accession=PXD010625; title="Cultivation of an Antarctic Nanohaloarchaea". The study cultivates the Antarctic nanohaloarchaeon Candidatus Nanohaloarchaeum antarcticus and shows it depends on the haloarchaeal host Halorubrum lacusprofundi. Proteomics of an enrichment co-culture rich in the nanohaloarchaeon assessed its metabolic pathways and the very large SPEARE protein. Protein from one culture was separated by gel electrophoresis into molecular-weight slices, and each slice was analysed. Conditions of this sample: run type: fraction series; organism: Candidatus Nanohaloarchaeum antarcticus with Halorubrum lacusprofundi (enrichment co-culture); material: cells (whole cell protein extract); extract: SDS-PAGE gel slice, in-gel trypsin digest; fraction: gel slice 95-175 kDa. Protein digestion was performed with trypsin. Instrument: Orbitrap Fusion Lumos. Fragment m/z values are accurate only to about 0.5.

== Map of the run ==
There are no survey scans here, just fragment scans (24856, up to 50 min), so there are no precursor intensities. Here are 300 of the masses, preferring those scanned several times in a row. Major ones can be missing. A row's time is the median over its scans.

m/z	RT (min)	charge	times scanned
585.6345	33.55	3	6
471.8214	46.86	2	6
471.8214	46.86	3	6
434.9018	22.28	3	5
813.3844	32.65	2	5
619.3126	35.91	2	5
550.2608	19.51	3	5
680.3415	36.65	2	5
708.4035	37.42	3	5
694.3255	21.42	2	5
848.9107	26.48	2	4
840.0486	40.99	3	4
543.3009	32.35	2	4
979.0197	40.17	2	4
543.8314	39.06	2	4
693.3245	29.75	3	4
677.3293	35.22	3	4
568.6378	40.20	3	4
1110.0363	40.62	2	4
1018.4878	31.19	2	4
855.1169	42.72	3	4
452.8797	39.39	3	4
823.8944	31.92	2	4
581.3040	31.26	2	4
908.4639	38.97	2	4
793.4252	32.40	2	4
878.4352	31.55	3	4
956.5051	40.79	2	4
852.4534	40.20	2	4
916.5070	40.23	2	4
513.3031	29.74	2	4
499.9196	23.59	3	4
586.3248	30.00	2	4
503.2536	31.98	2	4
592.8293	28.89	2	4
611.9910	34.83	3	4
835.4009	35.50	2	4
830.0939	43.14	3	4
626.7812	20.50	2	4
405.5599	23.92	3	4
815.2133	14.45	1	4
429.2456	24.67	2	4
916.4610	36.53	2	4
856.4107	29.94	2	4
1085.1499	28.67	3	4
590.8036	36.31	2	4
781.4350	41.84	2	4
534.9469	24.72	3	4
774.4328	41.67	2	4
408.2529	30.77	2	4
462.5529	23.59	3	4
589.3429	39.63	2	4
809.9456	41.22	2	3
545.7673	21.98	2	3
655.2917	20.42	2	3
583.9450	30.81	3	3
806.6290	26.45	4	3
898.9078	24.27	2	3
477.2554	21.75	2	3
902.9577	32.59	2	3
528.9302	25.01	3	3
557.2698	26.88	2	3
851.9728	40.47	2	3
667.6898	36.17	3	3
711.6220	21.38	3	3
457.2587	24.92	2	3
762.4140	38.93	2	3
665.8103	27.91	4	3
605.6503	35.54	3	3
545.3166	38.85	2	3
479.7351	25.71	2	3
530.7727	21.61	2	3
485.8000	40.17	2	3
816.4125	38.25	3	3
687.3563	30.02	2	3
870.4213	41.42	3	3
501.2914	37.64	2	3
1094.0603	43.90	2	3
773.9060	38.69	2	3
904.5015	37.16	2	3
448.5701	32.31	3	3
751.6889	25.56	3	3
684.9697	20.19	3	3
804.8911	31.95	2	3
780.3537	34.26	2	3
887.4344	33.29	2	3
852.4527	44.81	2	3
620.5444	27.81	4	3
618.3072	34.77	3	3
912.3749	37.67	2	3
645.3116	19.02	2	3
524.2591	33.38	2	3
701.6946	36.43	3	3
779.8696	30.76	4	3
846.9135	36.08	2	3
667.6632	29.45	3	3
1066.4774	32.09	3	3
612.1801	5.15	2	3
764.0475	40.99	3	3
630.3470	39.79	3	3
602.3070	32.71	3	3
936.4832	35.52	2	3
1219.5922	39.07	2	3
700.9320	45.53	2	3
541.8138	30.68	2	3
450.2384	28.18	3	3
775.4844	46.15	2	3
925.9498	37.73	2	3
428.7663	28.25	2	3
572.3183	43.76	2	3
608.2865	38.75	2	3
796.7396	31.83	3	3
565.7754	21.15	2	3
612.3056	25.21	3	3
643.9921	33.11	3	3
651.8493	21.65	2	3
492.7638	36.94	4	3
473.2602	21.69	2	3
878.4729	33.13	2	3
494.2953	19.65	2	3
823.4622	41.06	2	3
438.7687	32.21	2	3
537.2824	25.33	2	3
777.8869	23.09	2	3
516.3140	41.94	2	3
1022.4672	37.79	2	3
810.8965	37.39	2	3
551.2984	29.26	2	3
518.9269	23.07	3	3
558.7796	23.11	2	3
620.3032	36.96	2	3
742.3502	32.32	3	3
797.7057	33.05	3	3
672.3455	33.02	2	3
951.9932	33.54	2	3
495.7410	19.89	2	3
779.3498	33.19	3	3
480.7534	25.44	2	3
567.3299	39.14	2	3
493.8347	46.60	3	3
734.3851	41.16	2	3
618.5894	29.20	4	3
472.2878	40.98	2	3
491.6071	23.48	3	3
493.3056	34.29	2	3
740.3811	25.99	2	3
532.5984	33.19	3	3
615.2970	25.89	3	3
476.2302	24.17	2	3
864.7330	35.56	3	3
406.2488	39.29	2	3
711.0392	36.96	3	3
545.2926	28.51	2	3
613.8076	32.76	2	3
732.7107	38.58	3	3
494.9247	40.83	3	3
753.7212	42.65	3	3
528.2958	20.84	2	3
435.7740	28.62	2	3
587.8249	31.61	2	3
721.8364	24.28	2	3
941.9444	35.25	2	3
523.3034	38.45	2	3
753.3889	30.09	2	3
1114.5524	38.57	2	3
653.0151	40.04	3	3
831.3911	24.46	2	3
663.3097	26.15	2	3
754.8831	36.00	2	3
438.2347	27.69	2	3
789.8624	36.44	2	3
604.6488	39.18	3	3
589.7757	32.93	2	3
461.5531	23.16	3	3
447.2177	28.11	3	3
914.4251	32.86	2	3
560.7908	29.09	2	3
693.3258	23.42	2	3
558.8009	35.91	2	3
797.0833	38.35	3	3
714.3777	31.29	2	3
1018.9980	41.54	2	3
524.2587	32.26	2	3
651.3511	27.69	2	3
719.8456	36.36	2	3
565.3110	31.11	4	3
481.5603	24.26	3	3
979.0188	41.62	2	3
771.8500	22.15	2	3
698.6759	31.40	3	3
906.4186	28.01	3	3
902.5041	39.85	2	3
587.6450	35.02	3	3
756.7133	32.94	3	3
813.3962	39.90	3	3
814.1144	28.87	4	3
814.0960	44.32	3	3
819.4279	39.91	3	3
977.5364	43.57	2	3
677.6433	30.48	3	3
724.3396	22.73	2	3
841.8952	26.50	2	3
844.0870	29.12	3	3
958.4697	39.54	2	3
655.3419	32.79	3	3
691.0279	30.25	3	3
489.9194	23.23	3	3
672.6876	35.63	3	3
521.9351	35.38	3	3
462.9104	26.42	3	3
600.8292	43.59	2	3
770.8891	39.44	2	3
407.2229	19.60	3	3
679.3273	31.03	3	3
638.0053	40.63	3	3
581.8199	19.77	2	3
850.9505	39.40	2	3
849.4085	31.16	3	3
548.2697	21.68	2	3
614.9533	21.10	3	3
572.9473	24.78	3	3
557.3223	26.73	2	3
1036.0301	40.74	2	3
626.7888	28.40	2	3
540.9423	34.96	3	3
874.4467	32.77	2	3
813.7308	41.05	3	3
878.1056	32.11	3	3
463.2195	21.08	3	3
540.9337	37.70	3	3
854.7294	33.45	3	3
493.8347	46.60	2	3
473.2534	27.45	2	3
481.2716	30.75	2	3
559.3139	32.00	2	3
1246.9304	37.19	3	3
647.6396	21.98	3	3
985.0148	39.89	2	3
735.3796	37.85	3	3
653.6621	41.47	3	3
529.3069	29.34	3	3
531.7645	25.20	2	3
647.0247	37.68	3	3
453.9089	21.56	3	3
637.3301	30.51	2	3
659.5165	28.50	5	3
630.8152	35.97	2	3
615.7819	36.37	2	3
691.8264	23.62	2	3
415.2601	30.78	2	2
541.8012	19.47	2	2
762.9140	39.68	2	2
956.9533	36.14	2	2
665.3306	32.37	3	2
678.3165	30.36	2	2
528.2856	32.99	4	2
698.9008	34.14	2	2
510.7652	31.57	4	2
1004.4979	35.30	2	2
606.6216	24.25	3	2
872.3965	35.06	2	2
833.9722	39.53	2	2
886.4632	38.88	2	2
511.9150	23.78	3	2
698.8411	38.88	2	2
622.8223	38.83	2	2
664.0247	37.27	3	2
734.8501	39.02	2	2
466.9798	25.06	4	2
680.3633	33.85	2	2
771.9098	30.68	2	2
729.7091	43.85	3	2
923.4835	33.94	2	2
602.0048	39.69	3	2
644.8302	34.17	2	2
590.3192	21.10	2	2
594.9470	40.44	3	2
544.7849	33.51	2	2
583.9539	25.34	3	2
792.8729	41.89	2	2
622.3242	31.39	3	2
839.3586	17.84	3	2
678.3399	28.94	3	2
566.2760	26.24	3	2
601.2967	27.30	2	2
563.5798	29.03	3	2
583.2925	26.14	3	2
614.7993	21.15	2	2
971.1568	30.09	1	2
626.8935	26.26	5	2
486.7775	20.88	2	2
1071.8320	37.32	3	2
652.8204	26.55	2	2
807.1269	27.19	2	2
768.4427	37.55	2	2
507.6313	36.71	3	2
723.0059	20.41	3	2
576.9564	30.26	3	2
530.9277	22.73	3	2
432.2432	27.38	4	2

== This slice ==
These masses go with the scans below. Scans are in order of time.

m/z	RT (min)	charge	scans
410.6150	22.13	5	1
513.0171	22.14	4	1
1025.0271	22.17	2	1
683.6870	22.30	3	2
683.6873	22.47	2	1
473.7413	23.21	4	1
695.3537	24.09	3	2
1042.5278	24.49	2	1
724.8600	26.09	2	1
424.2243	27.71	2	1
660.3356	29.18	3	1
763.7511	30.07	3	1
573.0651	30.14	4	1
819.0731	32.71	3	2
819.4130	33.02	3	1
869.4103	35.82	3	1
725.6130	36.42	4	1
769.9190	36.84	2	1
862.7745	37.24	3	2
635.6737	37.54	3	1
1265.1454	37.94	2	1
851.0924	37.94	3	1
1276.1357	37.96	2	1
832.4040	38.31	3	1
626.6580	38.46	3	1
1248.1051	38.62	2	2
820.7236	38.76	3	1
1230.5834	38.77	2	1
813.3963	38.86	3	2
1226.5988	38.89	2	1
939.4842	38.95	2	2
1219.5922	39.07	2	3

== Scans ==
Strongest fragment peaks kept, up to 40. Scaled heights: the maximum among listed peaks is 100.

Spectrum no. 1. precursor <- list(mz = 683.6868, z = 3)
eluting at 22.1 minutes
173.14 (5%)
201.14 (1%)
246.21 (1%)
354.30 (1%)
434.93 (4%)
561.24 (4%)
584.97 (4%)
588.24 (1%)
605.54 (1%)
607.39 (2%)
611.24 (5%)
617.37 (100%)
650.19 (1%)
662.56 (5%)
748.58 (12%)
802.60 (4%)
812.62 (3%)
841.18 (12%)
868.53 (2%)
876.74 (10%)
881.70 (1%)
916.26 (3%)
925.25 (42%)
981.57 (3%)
Fragment ions: 173.14 = a2; 201.14 = b2; 246.21 = y2; 434.93 = y7^2; 561.24 = y15^3; 584.97 = y16^3; 611.24 = b7; 617.37 = y17^3; 662.56 = y11^2; 748.58 = y13^2; 812.62 = y14^2; 841.18 = y15^2; 868.53 = y7; 876.74 = y16^2; 925.25 = y17^2
Matches:
  TVPAGKGDQIVDAHREEAR, probability 99%

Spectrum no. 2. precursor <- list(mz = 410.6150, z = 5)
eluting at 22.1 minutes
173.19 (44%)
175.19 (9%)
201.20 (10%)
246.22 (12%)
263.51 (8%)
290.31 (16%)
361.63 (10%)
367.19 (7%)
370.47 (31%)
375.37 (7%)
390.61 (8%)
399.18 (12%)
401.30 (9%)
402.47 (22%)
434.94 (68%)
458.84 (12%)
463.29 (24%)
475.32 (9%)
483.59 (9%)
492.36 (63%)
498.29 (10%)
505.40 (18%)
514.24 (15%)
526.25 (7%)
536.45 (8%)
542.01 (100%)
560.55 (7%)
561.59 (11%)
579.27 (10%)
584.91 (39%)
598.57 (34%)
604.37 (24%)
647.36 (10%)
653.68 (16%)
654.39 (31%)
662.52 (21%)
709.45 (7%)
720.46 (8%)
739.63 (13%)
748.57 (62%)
Same neutral mass as scan 1, in a different charge state and at about the same time. The peaks in common include scan 1's b2, y2, y7^2, y11^2, y13^2 and y16^3.
Fragment ions: 173.19 = a2; 175.19 = y1; 201.20 = b2; 246.22 = y2; 361.63 = y9^3; 375.37 = y3; 399.18 = y6^2 or y10^3; 434.94 = y7^2; 475.32 = b10-H2O^2; 492.36 = y8^2; 526.25 = a6; 542.01 = y9^2; 584.91 = y16^3; 598.57 = y10^2; 662.52 = y11^2; 709.45 = b8-NH3; 748.57 = y13^2
Matches:
  TVPAGKGDQIVDAHREEAR, probability 99%

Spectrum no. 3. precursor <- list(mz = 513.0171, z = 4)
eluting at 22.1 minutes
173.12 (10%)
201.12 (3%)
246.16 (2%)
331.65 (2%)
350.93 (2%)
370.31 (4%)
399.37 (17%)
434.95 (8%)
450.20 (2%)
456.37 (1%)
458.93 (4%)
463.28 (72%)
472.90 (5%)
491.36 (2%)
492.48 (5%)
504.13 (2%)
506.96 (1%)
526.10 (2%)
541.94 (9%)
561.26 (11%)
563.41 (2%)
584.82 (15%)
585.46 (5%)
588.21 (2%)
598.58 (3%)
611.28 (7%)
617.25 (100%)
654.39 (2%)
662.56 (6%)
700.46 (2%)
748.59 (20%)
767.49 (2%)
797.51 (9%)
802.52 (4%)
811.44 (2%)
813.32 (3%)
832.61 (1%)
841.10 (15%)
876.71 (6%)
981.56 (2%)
Same neutral mass as scan 2, at another charge and at about the same time. Recurring here: that scan's y2, y7^2, y8^2, y9^2, y10^2, y11^2, y13^2 and y16^3.
Fragment ions: 173.12 = a2; 201.12 = b2; 246.16 = y2; 399.37 = y6^2 or y10^3; 434.95 = y7^2; 492.48 = y8^2; 541.94 = y9^2; 561.26 = y15^3; 584.82 = y16^3; 598.58 = y10^2; 611.28 = b7; 617.25 = y17^3; 662.56 = y11^2; 748.59 = y13^2; 797.51 = y6; 841.10 = y15^2; 876.71 = y16^2
Matches:
  TVPAGKGDQIVDAHREEAR, probability 99%

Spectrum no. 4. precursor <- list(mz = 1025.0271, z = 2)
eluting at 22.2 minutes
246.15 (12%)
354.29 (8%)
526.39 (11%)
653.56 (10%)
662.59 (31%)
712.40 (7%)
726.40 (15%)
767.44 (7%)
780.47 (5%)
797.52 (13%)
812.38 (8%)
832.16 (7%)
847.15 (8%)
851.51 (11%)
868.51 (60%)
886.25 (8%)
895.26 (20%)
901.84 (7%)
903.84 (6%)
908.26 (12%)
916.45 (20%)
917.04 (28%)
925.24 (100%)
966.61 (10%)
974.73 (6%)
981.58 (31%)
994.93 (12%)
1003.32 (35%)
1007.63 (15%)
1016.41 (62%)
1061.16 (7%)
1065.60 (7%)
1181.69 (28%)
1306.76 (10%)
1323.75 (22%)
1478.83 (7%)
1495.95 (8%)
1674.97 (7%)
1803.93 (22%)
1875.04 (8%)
The same neutral mass as scan 3, in a different charge state and at about the same time. The peaks in common include that scan's y2, y6 and y11^2.
Fragment ions: 246.15 = y2; 526.39 = a6; 653.56 = y11-H2O^2; 662.59 = y11^2; 726.40 = b8; 780.47 = y6-NH3; 797.52 = y6; 812.38 = y14^2; 832.16 = y15-H2O^2; 851.51 = y7-NH3; 868.51 = y7; 925.24 = y17^2; 974.73 = y18^2; 1016.41 = precursor-H2O^2; 1065.60 = y9-NH3; 1181.69 = b12; 1306.76 = y11-NH3; 1323.75 = y11; 1478.83 = y13-NH3; 1495.95 = y13; 1674.97 = b16; 1803.93 = b17; 1875.04 = b18
Matches:
  TVPAGKGDQIVDAHREEAR, probability 99%

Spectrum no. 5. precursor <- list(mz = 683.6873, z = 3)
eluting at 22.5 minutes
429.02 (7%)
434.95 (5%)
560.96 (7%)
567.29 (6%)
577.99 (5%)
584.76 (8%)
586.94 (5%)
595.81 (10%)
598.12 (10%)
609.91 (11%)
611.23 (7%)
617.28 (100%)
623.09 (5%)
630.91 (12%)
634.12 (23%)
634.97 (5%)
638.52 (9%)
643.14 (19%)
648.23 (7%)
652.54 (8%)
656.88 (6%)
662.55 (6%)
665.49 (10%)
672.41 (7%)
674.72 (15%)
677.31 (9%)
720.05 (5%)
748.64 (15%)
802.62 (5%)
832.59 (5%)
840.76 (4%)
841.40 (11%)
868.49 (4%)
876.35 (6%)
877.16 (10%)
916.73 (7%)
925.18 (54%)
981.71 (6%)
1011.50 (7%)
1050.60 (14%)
The same neutral mass as scan 4, in a different charge state and at about the same time. The peaks in common include scan 4's y7, y11^2 and y17^2.
Fragment ions: 434.95 = y7^2; 584.76 = y16^3; 598.12 = y10^2; 617.28 = y17^3; 662.55 = y11^2; 720.05 = y12^2; 748.64 = y13^2; 841.40 = y15^2; 868.49 = y7; 876.35 = y16^2; 925.18 = y17^2
Matches:
  TVPAGKGDQIVDAHREEAR, probability 90%

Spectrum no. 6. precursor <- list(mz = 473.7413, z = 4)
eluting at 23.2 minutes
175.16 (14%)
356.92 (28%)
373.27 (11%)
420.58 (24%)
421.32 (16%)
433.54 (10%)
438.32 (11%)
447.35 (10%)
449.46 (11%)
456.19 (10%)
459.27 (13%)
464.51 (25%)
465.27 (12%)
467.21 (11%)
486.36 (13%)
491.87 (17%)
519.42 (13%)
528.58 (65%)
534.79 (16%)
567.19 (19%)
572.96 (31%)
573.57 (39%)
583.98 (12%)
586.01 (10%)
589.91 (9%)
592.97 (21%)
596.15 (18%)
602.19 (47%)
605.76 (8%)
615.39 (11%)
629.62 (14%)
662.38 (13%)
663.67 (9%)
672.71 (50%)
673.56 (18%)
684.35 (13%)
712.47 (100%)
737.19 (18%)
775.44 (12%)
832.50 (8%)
Fragment ions: 175.16 = y1 or b2; 356.92 = y6^2; 373.27 = y3; 438.32 = b9-H2O^2; 447.35 = b9^2; 486.36 = y4; 528.58 = y10^2; 572.96 = y16^3 or b17^3; 586.01 = y11^2; 602.19 = y17^3; 615.39 = y5; 629.62 = y12^2; 672.71 = y13^2; 712.47 = y6; 737.19 = y14^2
Matches:
  SSDEKSSDGTGKPEIVVR selected as M+1, probability 99%

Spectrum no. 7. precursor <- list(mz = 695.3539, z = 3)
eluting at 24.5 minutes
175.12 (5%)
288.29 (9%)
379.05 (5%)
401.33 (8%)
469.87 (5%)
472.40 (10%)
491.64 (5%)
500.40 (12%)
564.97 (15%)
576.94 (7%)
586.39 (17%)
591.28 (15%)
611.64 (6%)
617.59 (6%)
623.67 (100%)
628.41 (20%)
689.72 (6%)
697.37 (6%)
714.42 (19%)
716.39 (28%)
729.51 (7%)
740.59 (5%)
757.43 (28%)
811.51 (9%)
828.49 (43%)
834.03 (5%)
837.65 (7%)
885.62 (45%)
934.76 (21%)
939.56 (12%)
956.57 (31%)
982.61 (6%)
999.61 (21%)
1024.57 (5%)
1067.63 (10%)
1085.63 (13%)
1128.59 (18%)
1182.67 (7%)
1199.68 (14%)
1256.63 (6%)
Fragment ions: 175.12 = y1; 288.29 = y2; 401.33 = y3; 469.87 = y8-H2O^2; 472.40 = y4; 500.40 = b4 or b8^2; 564.97 = b9^2; 586.39 = y5; 591.28 = y10-H2O^2; 628.41 = b5; 689.72 = precursor-H2O^3; 697.37 = y6-NH3; 714.42 = y6; 757.43 = b6; 811.51 = y7-NH3; 828.49 = y7; 885.62 = b7; 939.56 = y8-NH3; 956.57 = y8; 982.61 = b8-NH3; 999.61 = b8; 1067.63 = y9-H2O; 1085.63 = y9; 1128.59 = b9; 1182.67 = y10-NH3; 1199.68 = y10; 1256.63 = b10
Matches:
  LRETQEQNEQNQNAILR, probability 99%

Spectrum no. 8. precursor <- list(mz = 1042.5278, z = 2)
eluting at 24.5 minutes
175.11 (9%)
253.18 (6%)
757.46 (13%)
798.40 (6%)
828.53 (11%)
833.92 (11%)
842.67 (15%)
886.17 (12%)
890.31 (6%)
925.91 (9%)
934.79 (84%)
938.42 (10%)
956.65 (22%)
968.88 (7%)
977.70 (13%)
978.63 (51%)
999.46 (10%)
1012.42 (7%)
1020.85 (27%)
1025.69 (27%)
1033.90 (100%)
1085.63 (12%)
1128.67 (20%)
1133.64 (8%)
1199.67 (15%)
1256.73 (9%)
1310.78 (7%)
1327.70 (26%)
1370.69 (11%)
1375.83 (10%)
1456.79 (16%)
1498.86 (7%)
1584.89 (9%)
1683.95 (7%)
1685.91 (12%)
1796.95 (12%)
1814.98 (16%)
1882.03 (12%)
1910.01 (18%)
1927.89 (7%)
The same neutral mass as scan 7, in a different charge state and at about the same time. Recurring here: that scan's b8, b9, b10, y1, y7, y8, y9 and y10.
Fragment ions: 175.11 = y1; 253.18 = b2-NH3; 757.46 = b6; 828.53 = y7; 842.67 = b14^2; 956.65 = y8; 999.46 = b8; 1033.90 = precursor-H2O^2; 1085.63 = y9; 1128.67 = b9; 1199.67 = y10; 1256.73 = b10; 1310.78 = y11-NH3; 1327.70 = y11; 1370.69 = b11; 1456.79 = y12; 1498.86 = b12; 1584.89 = y13; 1683.95 = b14; 1685.91 = y14; 1796.95 = b15; 1814.98 = y15; 1882.03 = a16; 1910.01 = b16
Matches:
  LRETQEQNEQNQNAILR, probability 99%

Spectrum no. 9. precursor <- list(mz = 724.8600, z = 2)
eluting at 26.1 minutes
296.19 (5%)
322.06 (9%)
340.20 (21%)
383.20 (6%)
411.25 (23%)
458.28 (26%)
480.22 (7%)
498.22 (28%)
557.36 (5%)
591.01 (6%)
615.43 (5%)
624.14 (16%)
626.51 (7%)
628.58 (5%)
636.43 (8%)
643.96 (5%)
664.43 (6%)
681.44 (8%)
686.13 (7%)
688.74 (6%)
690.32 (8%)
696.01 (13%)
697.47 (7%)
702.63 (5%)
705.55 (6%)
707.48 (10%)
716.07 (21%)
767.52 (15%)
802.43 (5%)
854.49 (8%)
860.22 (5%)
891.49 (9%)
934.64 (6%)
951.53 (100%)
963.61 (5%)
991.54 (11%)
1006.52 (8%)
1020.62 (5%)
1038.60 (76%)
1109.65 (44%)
Fragment ions: 322.06 = b3-H2O; 340.20 = b3; 383.20 = a4; 411.25 = b4; 458.28 = y4; 480.22 = b5-H2O; 498.22 = b5; 557.36 = y5; 624.14 = y12^2; 664.43 = b7-H2O; 716.07 = precursor-H2O^2; 767.52 = y7; 854.49 = y8; 934.64 = y9-NH3; 951.53 = y9; 963.61 = a10; 991.54 = b10; 1020.62 = y10-H2O; 1038.60 = y10; 1109.65 = y11
Matches:
  DSHASPSPLVPGER, probability 99%

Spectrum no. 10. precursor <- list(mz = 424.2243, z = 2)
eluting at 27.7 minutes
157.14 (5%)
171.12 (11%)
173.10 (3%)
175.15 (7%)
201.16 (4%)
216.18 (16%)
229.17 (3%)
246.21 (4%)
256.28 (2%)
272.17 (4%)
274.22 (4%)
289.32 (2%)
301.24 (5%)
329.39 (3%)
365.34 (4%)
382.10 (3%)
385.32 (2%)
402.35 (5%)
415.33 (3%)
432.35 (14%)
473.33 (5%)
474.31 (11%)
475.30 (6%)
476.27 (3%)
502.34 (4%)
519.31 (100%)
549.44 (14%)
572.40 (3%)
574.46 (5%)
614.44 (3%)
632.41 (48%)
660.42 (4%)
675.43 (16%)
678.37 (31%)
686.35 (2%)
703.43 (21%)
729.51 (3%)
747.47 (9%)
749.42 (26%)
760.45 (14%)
Fragment ions: 157.14 = y1-H2O; 175.15 = y1; 216.18 = b3; 229.17 = y2-NH3; 246.21 = y2; 301.24 = a4; 432.35 = y3; 502.34 = y4-NH3; 519.31 = y4; 614.44 = y5-H2O; 632.41 = y5; 686.35 = y6-NH3; 703.43 = y6; 760.45 = y7
Matches:
  SGAISWAR, probability 99%

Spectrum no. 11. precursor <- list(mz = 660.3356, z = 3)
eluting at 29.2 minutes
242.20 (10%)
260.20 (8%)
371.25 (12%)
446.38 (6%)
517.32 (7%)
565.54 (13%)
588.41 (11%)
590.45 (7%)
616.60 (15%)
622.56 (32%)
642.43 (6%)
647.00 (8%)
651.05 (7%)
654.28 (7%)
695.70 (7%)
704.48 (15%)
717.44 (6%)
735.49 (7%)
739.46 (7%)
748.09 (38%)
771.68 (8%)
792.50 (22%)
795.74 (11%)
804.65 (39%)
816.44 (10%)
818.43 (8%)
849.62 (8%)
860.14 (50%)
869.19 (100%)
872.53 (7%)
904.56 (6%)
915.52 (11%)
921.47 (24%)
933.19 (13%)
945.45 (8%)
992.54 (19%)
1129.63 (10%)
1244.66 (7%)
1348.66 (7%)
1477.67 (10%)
Fragment ions: 242.20 = b2; 260.20 = y2; 371.25 = b3; 446.38 = y4; 517.32 = y5; 565.54 = y11^2; 588.41 = y6; 622.56 = b11^2 or y17^3; 654.28 = precursor-H2O^3; 704.48 = y13^2; 735.49 = y7; 748.09 = y14^2; 792.50 = y8; 795.74 = b15^2 or y15-H2O^2; 804.65 = y15^2; 849.62 = b7; 860.14 = b16^2; 869.19 = y16^2; 904.56 = y9-NH3; 921.47 = y9; 933.19 = y17^2; 992.54 = y10; 1129.63 = y11; 1244.66 = y12; 1477.67 = y14-NH3
Matches:
  LKEISYDHAEGFAAGELK selected as M+1, probability 99%

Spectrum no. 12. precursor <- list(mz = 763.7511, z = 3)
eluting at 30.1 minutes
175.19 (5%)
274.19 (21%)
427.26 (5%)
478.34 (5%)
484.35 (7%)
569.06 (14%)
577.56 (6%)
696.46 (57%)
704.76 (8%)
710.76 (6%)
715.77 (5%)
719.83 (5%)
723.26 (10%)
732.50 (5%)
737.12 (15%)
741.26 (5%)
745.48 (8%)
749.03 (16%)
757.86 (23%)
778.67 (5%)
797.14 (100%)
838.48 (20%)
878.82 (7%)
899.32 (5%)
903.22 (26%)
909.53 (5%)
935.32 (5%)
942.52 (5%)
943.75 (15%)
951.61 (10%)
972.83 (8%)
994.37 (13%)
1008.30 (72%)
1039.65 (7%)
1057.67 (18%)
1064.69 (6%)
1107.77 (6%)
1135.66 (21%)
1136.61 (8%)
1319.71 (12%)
Fragment ions: 175.19 = y1; 274.19 = y2; 484.35 = b4; 577.56 = y10^2; 696.46 = b6; 732.50 = y6; 757.86 = precursor-H2O^3; 797.14 = y15^2; 903.22 = y17^2; 942.52 = y8-NH3; 943.75 = b18^2; 951.61 = b9; 1008.30 = b19^2; 1057.67 = b20^2; 1064.69 = b10; 1135.66 = b11; 1136.61 = b11 iso1; 1319.71 = y12-H2O
Matches:
  ITIRPDPSALAPPARAEEEVR selected as M+1, probability 99%

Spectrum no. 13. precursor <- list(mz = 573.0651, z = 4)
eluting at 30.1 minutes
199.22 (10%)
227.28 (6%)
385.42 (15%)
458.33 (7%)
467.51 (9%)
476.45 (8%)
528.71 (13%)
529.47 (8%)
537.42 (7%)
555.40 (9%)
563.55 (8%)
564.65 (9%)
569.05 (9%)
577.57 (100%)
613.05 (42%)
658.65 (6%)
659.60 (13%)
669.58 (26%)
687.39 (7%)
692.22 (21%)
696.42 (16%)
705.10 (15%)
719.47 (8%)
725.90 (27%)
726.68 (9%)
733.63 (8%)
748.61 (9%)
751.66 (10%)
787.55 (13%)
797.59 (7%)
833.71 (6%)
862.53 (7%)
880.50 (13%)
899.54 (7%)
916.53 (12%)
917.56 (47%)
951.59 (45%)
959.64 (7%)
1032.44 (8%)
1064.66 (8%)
Fragment ions: 385.42 = y10^3 or y3-H2O; 476.45 = b9^2; 528.71 = y9^2; 563.55 = b5-H2O; 577.57 = y10^2; 613.05 = y11^2; 669.58 = y12^2; 692.22 = y19^3 or b14-H2O^2; 696.42 = b6; 705.10 = y13^2; 725.90 = y20^3; 748.61 = y14^2; 862.53 = b8-H2O; 880.50 = b8; 951.59 = b9; 959.64 = y8; 1064.66 = b10
Matches:
  ITIRPDPSALAPPARAEEEVR selected as M+1, probability 99%

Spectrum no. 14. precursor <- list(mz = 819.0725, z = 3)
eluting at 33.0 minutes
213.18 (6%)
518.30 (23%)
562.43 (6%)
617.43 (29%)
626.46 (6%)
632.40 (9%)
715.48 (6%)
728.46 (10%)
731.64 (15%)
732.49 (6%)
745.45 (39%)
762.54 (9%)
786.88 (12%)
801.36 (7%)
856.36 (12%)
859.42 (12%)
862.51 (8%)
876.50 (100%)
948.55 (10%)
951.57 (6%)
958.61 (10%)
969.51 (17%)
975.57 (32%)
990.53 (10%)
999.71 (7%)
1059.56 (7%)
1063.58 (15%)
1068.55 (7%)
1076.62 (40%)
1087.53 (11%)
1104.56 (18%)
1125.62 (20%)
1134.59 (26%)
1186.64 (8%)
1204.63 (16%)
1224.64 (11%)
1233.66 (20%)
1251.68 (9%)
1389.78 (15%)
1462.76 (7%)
Fragment ions: 213.18 = b2; 518.30 = y4; 617.43 = y5; 626.46 = b11^2; 632.40 = b5; 715.48 = b6-H2O; 728.46 = y6-NH3; 745.45 = y6; 856.36 = b15^2; 859.42 = y7-NH3; 862.51 = b7; 876.50 = y7; 958.61 = y8-NH3; 969.51 = b17^2; 975.57 = y8; 990.53 = b8; 1059.56 = y9-NH3; 1076.62 = y9; 1087.53 = b10-NH3; 1104.56 = b10; 1186.64 = y10-H2O; 1204.63 = y10; 1233.66 = b11-H2O; 1251.68 = b11; 1462.76 = b13-H2O
Matches:
  VLYQQTEQGGFQTVMQVNTQR, probability 99%

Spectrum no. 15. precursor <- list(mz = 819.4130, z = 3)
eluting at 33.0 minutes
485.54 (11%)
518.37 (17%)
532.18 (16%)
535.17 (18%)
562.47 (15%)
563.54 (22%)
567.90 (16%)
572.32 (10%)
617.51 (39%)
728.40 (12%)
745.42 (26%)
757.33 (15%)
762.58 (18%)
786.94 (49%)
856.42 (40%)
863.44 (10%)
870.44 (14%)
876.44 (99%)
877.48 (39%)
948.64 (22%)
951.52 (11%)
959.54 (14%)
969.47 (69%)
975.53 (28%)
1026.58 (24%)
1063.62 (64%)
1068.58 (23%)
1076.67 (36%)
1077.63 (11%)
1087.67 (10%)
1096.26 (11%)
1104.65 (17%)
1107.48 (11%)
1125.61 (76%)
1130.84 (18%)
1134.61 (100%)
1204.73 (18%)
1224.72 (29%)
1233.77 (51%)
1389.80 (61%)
Fragment ions: 518.37 = y4; 617.51 = y5; 728.40 = y6-NH3; 745.42 = y6; 876.44 = y7; 877.48 = y7 iso1; 969.47 = b17^2; 975.53 = y8; 1026.58 = b18^2; 1076.67 = y9; 1077.63 = y9 iso1; 1104.65 = b10; 1204.73 = y10
Matches:
  VLYQQTEQGGFQTVMQVNTQR selected as M+1, probability 85%
  another sequence or form, probability 15%

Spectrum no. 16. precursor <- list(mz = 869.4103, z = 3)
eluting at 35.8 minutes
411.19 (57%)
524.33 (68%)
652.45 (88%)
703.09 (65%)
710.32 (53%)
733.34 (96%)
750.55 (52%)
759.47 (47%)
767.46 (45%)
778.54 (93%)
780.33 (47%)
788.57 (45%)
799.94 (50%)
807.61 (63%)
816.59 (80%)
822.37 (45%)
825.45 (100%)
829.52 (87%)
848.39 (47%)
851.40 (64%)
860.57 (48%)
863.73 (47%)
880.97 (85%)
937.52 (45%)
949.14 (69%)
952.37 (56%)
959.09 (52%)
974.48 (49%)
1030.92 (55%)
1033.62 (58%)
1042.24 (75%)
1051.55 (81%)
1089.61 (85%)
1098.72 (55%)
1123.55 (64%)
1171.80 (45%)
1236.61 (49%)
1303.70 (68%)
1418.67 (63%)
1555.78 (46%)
Fragment ions: 411.19 = b4; 524.33 = b5; 652.45 = b12^2 or y12^2; 703.09 = b13^2; 710.32 = b6; 733.34 = y7; 759.47 = b14^2; 767.46 = b7; 778.54 = y14^2; 807.61 = y22^3; 863.73 = precursor-H2O^3; 880.97 = b16^2; 937.52 = b17^2; 949.14 = y18^2; 952.37 = b9; 974.48 = y9; 1030.92 = b19^2; 1042.24 = y19^2; 1051.55 = b10; 1089.61 = y10; 1098.72 = y20^2; 1303.70 = y12; 1418.67 = y13; 1555.78 = y14
Matches:
  DASHLWGQGVHDTIDQIGEEVDGK, probability 99%

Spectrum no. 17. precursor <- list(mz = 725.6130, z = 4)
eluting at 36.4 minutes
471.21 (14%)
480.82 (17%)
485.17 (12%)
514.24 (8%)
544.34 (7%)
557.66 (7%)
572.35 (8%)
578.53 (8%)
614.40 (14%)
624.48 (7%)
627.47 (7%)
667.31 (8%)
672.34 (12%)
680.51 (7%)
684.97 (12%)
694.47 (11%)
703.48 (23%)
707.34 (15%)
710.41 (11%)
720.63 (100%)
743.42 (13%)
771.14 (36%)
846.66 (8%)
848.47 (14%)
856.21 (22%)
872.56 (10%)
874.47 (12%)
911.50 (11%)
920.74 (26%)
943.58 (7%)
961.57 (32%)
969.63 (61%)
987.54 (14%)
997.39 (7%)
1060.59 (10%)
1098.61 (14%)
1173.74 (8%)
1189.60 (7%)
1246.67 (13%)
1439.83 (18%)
Fragment ions: 480.82 = y13^3; 544.34 = y4; 614.40 = y11^2 or y17^3; 680.51 = b13^2; 684.97 = y19^3; 720.63 = y13^2; 771.14 = y14^2; 848.47 = b8; 856.21 = y16^2; 872.56 = y8; 911.50 = y17-H2O^2; 920.74 = y17^2; 943.58 = b9-H2O; 961.57 = b9; 969.63 = y9; 1060.59 = b10; 1098.61 = y10; 1189.60 = b11; 1246.67 = b12; 1439.83 = y13
Matches:
  GKDGDLDFLVEGLTPDEEPGGVDLQKR, probability 90%

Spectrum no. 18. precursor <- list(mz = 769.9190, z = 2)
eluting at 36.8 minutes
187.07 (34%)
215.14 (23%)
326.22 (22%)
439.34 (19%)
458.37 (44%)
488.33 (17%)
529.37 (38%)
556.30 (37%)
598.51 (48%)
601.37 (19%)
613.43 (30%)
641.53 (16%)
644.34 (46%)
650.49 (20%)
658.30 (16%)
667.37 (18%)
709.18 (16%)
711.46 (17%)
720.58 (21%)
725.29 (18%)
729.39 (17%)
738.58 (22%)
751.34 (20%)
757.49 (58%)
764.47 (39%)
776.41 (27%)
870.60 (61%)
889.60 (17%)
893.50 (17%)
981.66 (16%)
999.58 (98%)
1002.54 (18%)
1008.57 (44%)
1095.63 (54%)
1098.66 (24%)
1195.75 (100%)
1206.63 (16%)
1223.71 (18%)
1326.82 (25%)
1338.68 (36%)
Fragment ions: 187.07 = a2; 215.14 = b2; 326.22 = b3-H2O; 458.37 = y4; 529.37 = y5; 598.51 = y11^2; 644.34 = y6; 757.49 = y7; 764.47 = b7-H2O; 870.60 = y8; 981.66 = y9-H2O; 999.58 = y9; 1098.66 = y10; 1195.75 = y11
Matches:
  DVEPVELIDAPITK, probability 99%

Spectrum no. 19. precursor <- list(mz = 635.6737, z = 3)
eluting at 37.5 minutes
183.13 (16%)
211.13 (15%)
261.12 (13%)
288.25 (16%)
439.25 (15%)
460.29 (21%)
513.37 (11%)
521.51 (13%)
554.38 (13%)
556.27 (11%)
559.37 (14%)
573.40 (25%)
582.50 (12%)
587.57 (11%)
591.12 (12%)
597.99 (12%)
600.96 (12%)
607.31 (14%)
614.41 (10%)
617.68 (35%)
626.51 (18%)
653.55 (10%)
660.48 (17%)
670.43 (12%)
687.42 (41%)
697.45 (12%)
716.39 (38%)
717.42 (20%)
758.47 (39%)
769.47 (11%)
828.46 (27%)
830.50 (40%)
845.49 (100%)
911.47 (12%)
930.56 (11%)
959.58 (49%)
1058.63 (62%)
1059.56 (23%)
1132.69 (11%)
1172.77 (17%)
Fragment ions: none
Matches: no confident match

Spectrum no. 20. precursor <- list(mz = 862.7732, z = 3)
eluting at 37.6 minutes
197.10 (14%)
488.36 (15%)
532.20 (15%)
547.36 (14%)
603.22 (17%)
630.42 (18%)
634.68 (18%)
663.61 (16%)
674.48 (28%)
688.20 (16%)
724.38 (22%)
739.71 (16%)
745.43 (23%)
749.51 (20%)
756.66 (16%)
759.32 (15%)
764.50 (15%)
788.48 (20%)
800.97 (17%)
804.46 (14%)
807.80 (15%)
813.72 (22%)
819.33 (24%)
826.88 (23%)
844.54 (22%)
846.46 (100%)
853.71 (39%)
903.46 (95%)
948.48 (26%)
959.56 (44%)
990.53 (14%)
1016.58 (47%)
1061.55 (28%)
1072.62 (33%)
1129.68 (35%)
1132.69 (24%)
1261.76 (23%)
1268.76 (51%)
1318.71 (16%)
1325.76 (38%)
Fragment ions: 488.36 = y4; 547.36 = b5; 663.61 = y12^2; 674.48 = y6; 745.43 = b7-H2O; 846.46 = y7; 903.46 = y8; 948.48 = b9; 1016.58 = y9; 1061.55 = b10; 1129.68 = y10; 1261.76 = b12; 1325.76 = y12
Matches:
  AAYQLSEQGIAEPVLLGD[Carbamidomethyl]ADEIAR, probability 70%
  another sequence or form, probability 30%

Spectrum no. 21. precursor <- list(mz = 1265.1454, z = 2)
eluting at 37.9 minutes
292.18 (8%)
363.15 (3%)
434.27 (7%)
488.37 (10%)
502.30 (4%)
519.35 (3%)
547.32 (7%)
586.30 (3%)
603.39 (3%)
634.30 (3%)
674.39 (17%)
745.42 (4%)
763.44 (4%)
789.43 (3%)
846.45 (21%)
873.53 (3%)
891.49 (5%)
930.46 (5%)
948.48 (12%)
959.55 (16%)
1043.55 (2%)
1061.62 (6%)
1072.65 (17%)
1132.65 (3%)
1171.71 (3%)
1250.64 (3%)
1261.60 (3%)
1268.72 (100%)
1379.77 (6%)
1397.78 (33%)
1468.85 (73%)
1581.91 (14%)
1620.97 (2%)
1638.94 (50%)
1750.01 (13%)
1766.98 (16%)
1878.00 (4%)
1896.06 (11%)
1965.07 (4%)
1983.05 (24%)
Fragment ions: 434.27 = b4; 488.37 = y4; 519.35 = a5; 547.32 = b5; 586.30 = y5-NH3; 603.39 = y5; 634.30 = b6; 674.39 = y6; 745.42 = b7-H2O; 763.44 = b7; 789.43 = y7; 846.45 = y8; 873.53 = b8-H2O; 891.49 = b8; 930.46 = b9-H2O; 948.48 = b9; 959.55 = y9; 1043.55 = b10-H2O; 1061.62 = b10; 1072.65 = y10; 1132.65 = b11; 1171.71 = y11; 1250.64 = y12-H2O; 1261.60 = b12; 1268.72 = y12; 1379.77 = y13-H2O; 1397.78 = y13; 1468.85 = y14; 1581.91 = y15; 1620.97 = y16-H2O; 1638.94 = y16; 1750.01 = y17-NH3; 1766.98 = y17; 1878.00 = y18-H2O; 1896.06 = y18; 1965.07 = y19-H2O; 1983.05 = y19
Matches:
  AAYQLSEQGIAEPVLLGDADEIAR, probability 99%

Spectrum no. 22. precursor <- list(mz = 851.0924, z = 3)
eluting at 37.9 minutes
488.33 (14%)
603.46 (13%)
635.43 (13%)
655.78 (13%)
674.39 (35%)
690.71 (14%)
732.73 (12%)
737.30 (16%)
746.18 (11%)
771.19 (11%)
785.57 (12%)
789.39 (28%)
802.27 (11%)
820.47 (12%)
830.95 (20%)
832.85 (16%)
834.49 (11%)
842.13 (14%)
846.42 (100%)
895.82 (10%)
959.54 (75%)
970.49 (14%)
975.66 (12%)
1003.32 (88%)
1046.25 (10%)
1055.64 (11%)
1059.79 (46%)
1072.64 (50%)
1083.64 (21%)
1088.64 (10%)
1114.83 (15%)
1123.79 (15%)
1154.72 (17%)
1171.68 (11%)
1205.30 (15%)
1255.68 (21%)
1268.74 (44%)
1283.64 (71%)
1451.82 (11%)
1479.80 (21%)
Relative to scan 21, the neutral mass is about 21.98 Da heavier. Shared peaks include scan 21's y5, y6, y7, y8, y9, y10, y11 and y12. Moved by the same mass: scan 21's b9 to 970.49, b10 to 1083.64, b12 to 1283.64.
Fragment ions: 488.33 = y4; 603.46 = y5; 674.39 = y6; 789.39 = y7; 846.42 = y8; 959.54 = y9; 970.49 = b9; 1003.32 = y19^2; 1055.64 = y10-NH3; 1059.79 = y20^2; 1072.64 = y10; 1083.64 = b10; 1114.83 = y21-H2O^2; 1123.79 = y21^2; 1154.72 = b11 or y11-NH3; 1171.68 = y11; 1205.30 = y22^2; 1268.74 = y12; 1283.64 = b12; 1451.82 = y14-NH3 or a14; 1479.80 = b14
Matches:
  AAYQLSEQGIAEPVLLGDADEIAR with a sodium ion in place of a proton (+21.982 Da); the site is not settled, probability 90%

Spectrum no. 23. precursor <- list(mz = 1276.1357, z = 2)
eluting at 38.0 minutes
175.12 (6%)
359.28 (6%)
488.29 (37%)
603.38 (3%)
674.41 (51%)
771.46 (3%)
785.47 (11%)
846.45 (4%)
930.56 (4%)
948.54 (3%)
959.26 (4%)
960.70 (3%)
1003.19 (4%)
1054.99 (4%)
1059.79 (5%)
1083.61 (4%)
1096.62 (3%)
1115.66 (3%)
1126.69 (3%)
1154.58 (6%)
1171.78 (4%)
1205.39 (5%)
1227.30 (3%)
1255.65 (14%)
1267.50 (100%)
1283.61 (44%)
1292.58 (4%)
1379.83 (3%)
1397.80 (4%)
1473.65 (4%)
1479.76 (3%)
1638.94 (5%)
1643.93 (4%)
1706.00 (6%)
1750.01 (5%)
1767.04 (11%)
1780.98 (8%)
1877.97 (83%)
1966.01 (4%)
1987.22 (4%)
The same neutral mass as scan 22, at another charge and at about the same time. The peaks in common include that scan's y4, y5, y6, y8, y11, y19^2, y20^2 and y22^2.
Fragment ions: 175.12 = y1; 359.28 = y3; 488.29 = y4; 603.38 = y5; 674.41 = y6; 771.46 = y7-H2O; 785.47 = b7; 846.45 = y8; 1003.19 = y19^2; 1059.79 = y20^2; 1083.61 = b10; 1126.69 = a11; 1154.58 = b11; 1171.78 = y11; 1205.39 = y22^2; 1255.65 = a12; 1267.50 = precursor-H2O^2; 1283.61 = b12; 1379.83 = y13-H2O; 1397.80 = y13; 1479.76 = b14; 1638.94 = y16; 1706.00 = b16; 1750.01 = y17-NH3; 1767.04 = y17; 1877.97 = b18
Matches:
  AAYQLSEQGIAEPVLLGDADEIAR with a sodium ion in place of a proton (+21.982 Da) (unlocalised), probability 90%

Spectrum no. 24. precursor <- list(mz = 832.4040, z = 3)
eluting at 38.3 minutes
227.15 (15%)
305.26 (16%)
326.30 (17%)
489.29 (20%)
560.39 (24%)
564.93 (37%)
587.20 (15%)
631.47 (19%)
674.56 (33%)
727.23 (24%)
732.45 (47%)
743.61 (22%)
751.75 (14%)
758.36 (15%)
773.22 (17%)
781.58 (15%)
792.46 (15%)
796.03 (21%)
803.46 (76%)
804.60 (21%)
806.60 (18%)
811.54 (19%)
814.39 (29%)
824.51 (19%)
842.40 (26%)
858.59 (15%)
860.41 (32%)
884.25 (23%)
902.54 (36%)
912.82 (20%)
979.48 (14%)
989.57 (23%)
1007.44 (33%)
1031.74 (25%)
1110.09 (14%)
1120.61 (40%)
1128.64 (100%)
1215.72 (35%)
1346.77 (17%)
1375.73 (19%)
Fragment ions: 305.26 = y3; 489.29 = y5; 560.39 = y6; 564.93 = y12^2; 631.47 = y7; 732.45 = y8; 803.46 = y9; 804.60 = y9 iso1; 842.40 = b8-H2O; 860.41 = b8; 902.54 = y10; 979.48 = a9; 1007.44 = b9; 1031.74 = y11; 1120.61 = b10; 1128.64 = y12; 1215.72 = y13; 1375.73 = y14
Matches:
  [Carbamidomethyl]-SGIEDDSVFLC[Carbamidomethyl]SPEVATAAAITGK, probability 20%
  SGIEDD[Carbamidomethyl]SVFLC[Carbamidomethyl]SPEVATAAAITGK, probability 20%
  SGIED[Carbamidomethyl]DSVFLC[Carbamidomethyl]SPEVATAAAITGK, probability 20%
  SGIE[Carbamidomethyl]DDSVFLC[Carbamidomethyl]SPEVATAAAITGK, probability 15%
  another sequence or form, probability 25%

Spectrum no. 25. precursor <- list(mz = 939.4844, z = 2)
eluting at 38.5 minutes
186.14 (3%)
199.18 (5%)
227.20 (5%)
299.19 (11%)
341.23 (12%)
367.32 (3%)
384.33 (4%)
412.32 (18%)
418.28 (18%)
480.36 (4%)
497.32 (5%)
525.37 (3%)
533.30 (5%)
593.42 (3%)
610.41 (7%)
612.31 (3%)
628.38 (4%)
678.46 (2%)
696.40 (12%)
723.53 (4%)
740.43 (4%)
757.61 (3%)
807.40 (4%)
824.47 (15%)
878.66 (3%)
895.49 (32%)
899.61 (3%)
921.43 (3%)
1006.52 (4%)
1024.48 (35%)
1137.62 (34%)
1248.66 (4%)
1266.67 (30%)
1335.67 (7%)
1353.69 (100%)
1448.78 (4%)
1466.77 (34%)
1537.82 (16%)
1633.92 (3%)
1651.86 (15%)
Fragment ions: 199.18 = a2; 227.20 = b2; 341.23 = b3; 384.33 = a4; 412.32 = b4; 418.28 = y4; 497.32 = a5; 525.37 = b5; 533.30 = y5; 612.31 = b6; 678.46 = y6-H2O; 696.40 = y6; 723.53 = b7-H2O; 807.40 = y7-NH3; 824.47 = y7; 895.49 = y8; 1006.52 = y9-H2O; 1024.48 = y9; 1137.62 = y10; 1248.66 = y11-H2O; 1266.67 = y11; 1335.67 = y12-H2O; 1353.69 = y12; 1448.78 = y13-H2O; 1466.77 = y13; 1537.82 = y14; 1633.92 = y15-H2O; 1651.86 = y15
Matches:
  LINALSELEAQYDGSVR, probability 99%

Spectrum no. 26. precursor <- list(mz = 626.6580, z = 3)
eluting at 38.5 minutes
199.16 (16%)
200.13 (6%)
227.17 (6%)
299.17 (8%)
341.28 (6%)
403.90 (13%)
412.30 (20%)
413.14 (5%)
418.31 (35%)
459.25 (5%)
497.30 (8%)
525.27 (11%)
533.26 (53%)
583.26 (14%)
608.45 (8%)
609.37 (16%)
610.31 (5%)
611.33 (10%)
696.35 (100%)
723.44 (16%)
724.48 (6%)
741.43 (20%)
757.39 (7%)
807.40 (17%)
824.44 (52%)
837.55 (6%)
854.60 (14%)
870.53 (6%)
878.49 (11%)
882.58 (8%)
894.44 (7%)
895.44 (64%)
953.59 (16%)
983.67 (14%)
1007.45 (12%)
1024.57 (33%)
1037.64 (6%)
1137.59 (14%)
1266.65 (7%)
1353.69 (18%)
The same neutral mass as scan 25, in a different charge state and at about the same time. Recurring here: that scan's y5, y6, y7, y8, y9, y10, y11 and y12.
Fragment ions: 199.16 = a2; 227.17 = b2; 341.28 = b3; 412.30 = b4; 413.14 = b4 iso1; 418.31 = y4; 497.30 = a5; 525.27 = b5; 533.26 = y5; 696.35 = y6; 723.44 = b7-H2O; 741.43 = b7; 807.40 = y7-NH3; 824.44 = y7; 837.55 = b8-NH3; 854.60 = b8; 878.49 = y8-NH3; 895.44 = y8; 983.67 = b9; 1007.45 = y9-NH3; 1024.57 = y9; 1037.64 = b10-NH3; 1137.59 = y10; 1266.65 = y11; 1353.69 = y12
Matches:
  LINALSELEAQYDGSVR, probability 99%

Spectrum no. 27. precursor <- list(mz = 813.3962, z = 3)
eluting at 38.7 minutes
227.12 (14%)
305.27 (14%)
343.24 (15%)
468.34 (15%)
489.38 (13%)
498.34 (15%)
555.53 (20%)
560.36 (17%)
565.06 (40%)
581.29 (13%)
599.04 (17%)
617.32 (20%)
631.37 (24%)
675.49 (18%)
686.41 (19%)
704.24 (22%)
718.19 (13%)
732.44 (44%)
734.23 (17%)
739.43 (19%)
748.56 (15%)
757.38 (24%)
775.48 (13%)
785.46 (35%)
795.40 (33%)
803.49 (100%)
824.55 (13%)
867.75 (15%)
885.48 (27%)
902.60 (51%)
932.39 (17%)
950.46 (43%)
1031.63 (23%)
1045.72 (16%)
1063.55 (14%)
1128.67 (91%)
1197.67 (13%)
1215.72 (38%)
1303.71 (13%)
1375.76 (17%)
Fragment ions: 305.27 = y3; 489.38 = y5; 560.36 = y6; 565.06 = y12^2; 617.32 = b6; 631.37 = y7; 704.24 = b7 or b13^2; 732.44 = y8; 785.46 = y9-H2O or b8-H2O; 803.49 = y9; 885.48 = y10-NH3; 902.60 = y10; 932.39 = b9-H2O; 950.46 = b9; 1031.63 = y11; 1063.55 = b10; 1128.67 = y12; 1197.67 = y13-H2O; 1215.72 = y13; 1375.76 = y14
Matches:
  SGIEDDSVFLC[Carbamidomethyl]SPEVATAAAITGK, probability 99%

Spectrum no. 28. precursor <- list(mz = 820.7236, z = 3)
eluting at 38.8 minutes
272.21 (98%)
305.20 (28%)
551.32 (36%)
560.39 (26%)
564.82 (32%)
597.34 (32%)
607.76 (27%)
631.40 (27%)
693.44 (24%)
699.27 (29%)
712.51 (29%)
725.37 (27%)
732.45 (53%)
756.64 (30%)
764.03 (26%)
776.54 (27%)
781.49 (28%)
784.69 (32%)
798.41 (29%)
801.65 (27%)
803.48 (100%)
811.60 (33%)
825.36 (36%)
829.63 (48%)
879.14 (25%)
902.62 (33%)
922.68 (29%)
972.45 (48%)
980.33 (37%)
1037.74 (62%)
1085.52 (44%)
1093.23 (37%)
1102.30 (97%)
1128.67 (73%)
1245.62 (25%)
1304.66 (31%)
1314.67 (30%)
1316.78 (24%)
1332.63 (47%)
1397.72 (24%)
Fragment ions: none
Matches: none found

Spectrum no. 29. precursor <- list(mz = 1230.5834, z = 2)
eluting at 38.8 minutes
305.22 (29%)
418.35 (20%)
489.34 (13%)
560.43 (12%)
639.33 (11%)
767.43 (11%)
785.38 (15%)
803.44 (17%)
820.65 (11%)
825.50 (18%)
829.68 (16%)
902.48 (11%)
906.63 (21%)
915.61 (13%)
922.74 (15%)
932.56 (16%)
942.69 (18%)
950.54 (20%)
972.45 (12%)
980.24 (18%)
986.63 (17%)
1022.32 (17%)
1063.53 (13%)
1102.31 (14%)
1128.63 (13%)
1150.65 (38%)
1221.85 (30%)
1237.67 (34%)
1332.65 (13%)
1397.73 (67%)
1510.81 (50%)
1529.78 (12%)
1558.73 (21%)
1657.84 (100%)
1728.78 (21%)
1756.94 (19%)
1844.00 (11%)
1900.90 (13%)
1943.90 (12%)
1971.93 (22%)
Against scan 27, this peptide measures about 21.99 Da heavier. Shared peaks include that scan's b9, b10, y3, y5, y6 and y10. Shifted by that mass: scan 27's y12 to 1150.65, y13 to 1237.67, y14 to 1397.73.
Fragment ions: 305.22 = y3; 418.35 = y4; 489.34 = y5; 560.43 = y6; 785.38 = b8-H2O; 803.44 = b8 or y9; 820.65 = y16-H2O^2; 829.68 = y16^2; 902.48 = y10; 922.74 = y18^2; 932.56 = b9-H2O; 950.54 = b9; 980.24 = y19^2; 1063.53 = b10; 1102.31 = y21^2; 1150.65 = y12; 1221.85 = precursor-H2O^2; 1237.67 = y13; 1397.73 = y14; 1510.81 = y15; 1558.73 = b14; 1657.84 = y16; 1728.78 = b16; 1756.94 = y17; 1844.00 = y18; 1900.90 = b18; 1943.90 = a19; 1971.93 = b19
Matches:
  SGIEDDSVFLC[Carbamidomethyl]SPEVATAAAITGK with a sodium ion in place of a proton (+21.982 Da); the site is not settled, probability 90%

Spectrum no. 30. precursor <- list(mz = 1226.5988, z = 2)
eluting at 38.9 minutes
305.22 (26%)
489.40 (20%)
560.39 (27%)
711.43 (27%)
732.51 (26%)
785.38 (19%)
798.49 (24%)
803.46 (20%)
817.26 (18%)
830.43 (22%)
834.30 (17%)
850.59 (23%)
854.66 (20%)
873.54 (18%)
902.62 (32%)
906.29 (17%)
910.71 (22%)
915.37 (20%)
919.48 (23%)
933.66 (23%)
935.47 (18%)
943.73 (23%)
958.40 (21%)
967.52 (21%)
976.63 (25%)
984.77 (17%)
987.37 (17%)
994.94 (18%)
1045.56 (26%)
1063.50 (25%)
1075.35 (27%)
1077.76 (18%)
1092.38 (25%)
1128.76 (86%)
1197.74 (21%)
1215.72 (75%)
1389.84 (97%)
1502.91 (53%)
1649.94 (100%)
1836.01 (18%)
Fragment ions: none
Matches: unknown

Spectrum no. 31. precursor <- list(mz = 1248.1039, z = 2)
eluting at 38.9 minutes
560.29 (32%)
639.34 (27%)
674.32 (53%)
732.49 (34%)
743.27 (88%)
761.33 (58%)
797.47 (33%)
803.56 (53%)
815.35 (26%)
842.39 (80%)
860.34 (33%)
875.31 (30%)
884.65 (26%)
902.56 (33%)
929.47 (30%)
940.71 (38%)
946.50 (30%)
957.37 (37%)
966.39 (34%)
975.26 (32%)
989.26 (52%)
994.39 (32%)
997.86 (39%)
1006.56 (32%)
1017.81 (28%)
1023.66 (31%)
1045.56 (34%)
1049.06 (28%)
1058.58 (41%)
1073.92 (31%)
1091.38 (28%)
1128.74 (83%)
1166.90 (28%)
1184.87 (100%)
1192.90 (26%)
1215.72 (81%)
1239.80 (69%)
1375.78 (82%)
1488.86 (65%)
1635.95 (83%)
Fragment ions: 560.29 = y6; 674.32 = b6; 732.49 = y8; 743.27 = b7-H2O; 761.33 = b7; 803.56 = y9; 842.39 = b8-H2O; 860.34 = b8; 884.65 = y10-H2O; 902.56 = y10; 1017.81 = y20-H2O^2; 1091.38 = y21^2; 1128.74 = y12; 1215.72 = y13; 1375.78 = y14; 1488.86 = y15; 1635.95 = y16
Matches:
  [Carbamidomethyl]-SGIEDDSVFLC[Carbamidomethyl]SPEVATAAAITGK, probability 40%
  SGIEDD[Carbamidomethyl]SVFLC[Carbamidomethyl]SPEVATAAAITGK, probability 10%
  SGIED[Carbamidomethyl]DSVFLC[Carbamidomethyl]SPEVATAAAITGK, probability 10%
  SGIE[Carbamidomethyl]DDSVFLC[Carbamidomethyl]SPEVATAAAITGK, probability 10%
  another sequence or form, probability 30%

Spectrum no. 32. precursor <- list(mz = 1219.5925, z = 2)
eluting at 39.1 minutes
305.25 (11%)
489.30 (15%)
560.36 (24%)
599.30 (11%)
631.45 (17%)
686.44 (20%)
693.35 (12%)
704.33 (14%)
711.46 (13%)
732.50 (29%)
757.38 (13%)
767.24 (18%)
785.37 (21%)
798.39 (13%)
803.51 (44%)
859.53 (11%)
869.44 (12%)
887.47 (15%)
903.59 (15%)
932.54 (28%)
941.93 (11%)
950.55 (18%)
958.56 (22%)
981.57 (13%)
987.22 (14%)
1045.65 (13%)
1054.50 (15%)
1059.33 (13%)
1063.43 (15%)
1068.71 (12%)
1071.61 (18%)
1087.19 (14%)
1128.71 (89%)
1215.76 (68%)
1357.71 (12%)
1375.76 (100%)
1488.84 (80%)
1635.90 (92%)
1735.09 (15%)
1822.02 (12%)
The same neutral mass as scan 27, in a different charge state and at about the same time. Shared peaks include scan 27's y5, y6, y7, y8, y9, y12, y13 and y14.
Fragment ions: 305.25 = y3; 489.30 = y5; 560.36 = y6; 599.30 = b6-H2O; 631.45 = y7; 686.44 = b7-H2O; 704.33 = b7; 732.50 = y8; 785.37 = b8-H2O; 803.51 = y9; 932.54 = b9-H2O; 950.55 = b9; 1045.65 = b10-H2O; 1063.43 = b10; 1128.71 = y12; 1215.76 = y13; 1357.71 = y14-H2O; 1375.76 = y14; 1488.84 = y15; 1635.90 = y16; 1735.09 = y17; 1822.02 = y18
Matches:
  SGIEDDSVFLC[Carbamidomethyl]SPEVATAAAITGK, probability 99%

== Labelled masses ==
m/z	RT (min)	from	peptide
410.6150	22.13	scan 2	TVPAGKGDQIVDAHREEAR
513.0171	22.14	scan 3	TVPAGKGDQIVDAHREEAR
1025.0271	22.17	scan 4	TVPAGKGDQIVDAHREEAR
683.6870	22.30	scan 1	TVPAGKGDQIVDAHREEAR
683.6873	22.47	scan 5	TVPAGKGDQIVDAHREEAR
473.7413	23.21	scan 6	SSDEKSSDGTGKPEIVVR selected as M+1
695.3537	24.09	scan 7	LRETQEQNEQNQNAILR
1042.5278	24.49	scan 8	LRETQEQNEQNQNAILR
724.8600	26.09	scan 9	DSHASPSPLVPGER
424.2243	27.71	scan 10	SGAISWAR
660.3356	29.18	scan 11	LKEISYDHAEGFAAGELK selected as M+1
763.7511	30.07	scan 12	ITIRPDPSALAPPARAEEEVR selected as M+1
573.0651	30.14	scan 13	ITIRPDPSALAPPARAEEEVR selected as M+1
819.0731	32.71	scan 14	VLYQQTEQGGFQTVMQVNTQR
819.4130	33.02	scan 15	VLYQQTEQGGFQTVMQVNTQR selected as M+1
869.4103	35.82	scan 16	DASHLWGQGVHDTIDQIGEEVDGK
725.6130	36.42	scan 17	GKDGDLDFLVEGLTPDEEPGGVDLQKR
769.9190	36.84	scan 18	DVEPVELIDAPITK
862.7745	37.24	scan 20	AAYQLSEQGIAEPVLLGD[Carbamidomethyl]ADEIAR (uncertain)
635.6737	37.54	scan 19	unknown
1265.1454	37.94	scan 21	AAYQLSEQGIAEPVLLGDADEIAR
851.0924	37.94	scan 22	AAYQLSEQGIAEPVLLGDADEIAR plus a sodium ion in place of a proton (+21.982 Da), site not determined
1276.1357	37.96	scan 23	AAYQLSEQGIAEPVLLGDADEIAR with a sodium ion in place of a proton (+21.982 Da) (unlocalised)
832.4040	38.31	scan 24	[Carbamidomethyl]-SGIEDDSVFLC[Carbamidomethyl]SPEVATAAAITGK (only a guess)
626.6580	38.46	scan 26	LINALSELEAQYDGSVR
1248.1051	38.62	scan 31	[Carbamidomethyl]-SGIEDDSVFLC[Carbamidomethyl]SPEVATAAAITGK (only a guess)
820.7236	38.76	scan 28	unknown
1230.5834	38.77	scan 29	SGIEDDSVFLC[Carbamidomethyl]SPEVATAAAITGK and a sodium ion in place of a proton (+21.982 Da), position not fixed by the fragments
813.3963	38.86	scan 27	SGIEDDSVFLC[Carbamidomethyl]SPEVATAAAITGK
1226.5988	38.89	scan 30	unknown
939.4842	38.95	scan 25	LINALSELEAQYDGSVR
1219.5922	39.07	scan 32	SGIEDDSVFLC[Carbamidomethyl]SPEVATAAAITGK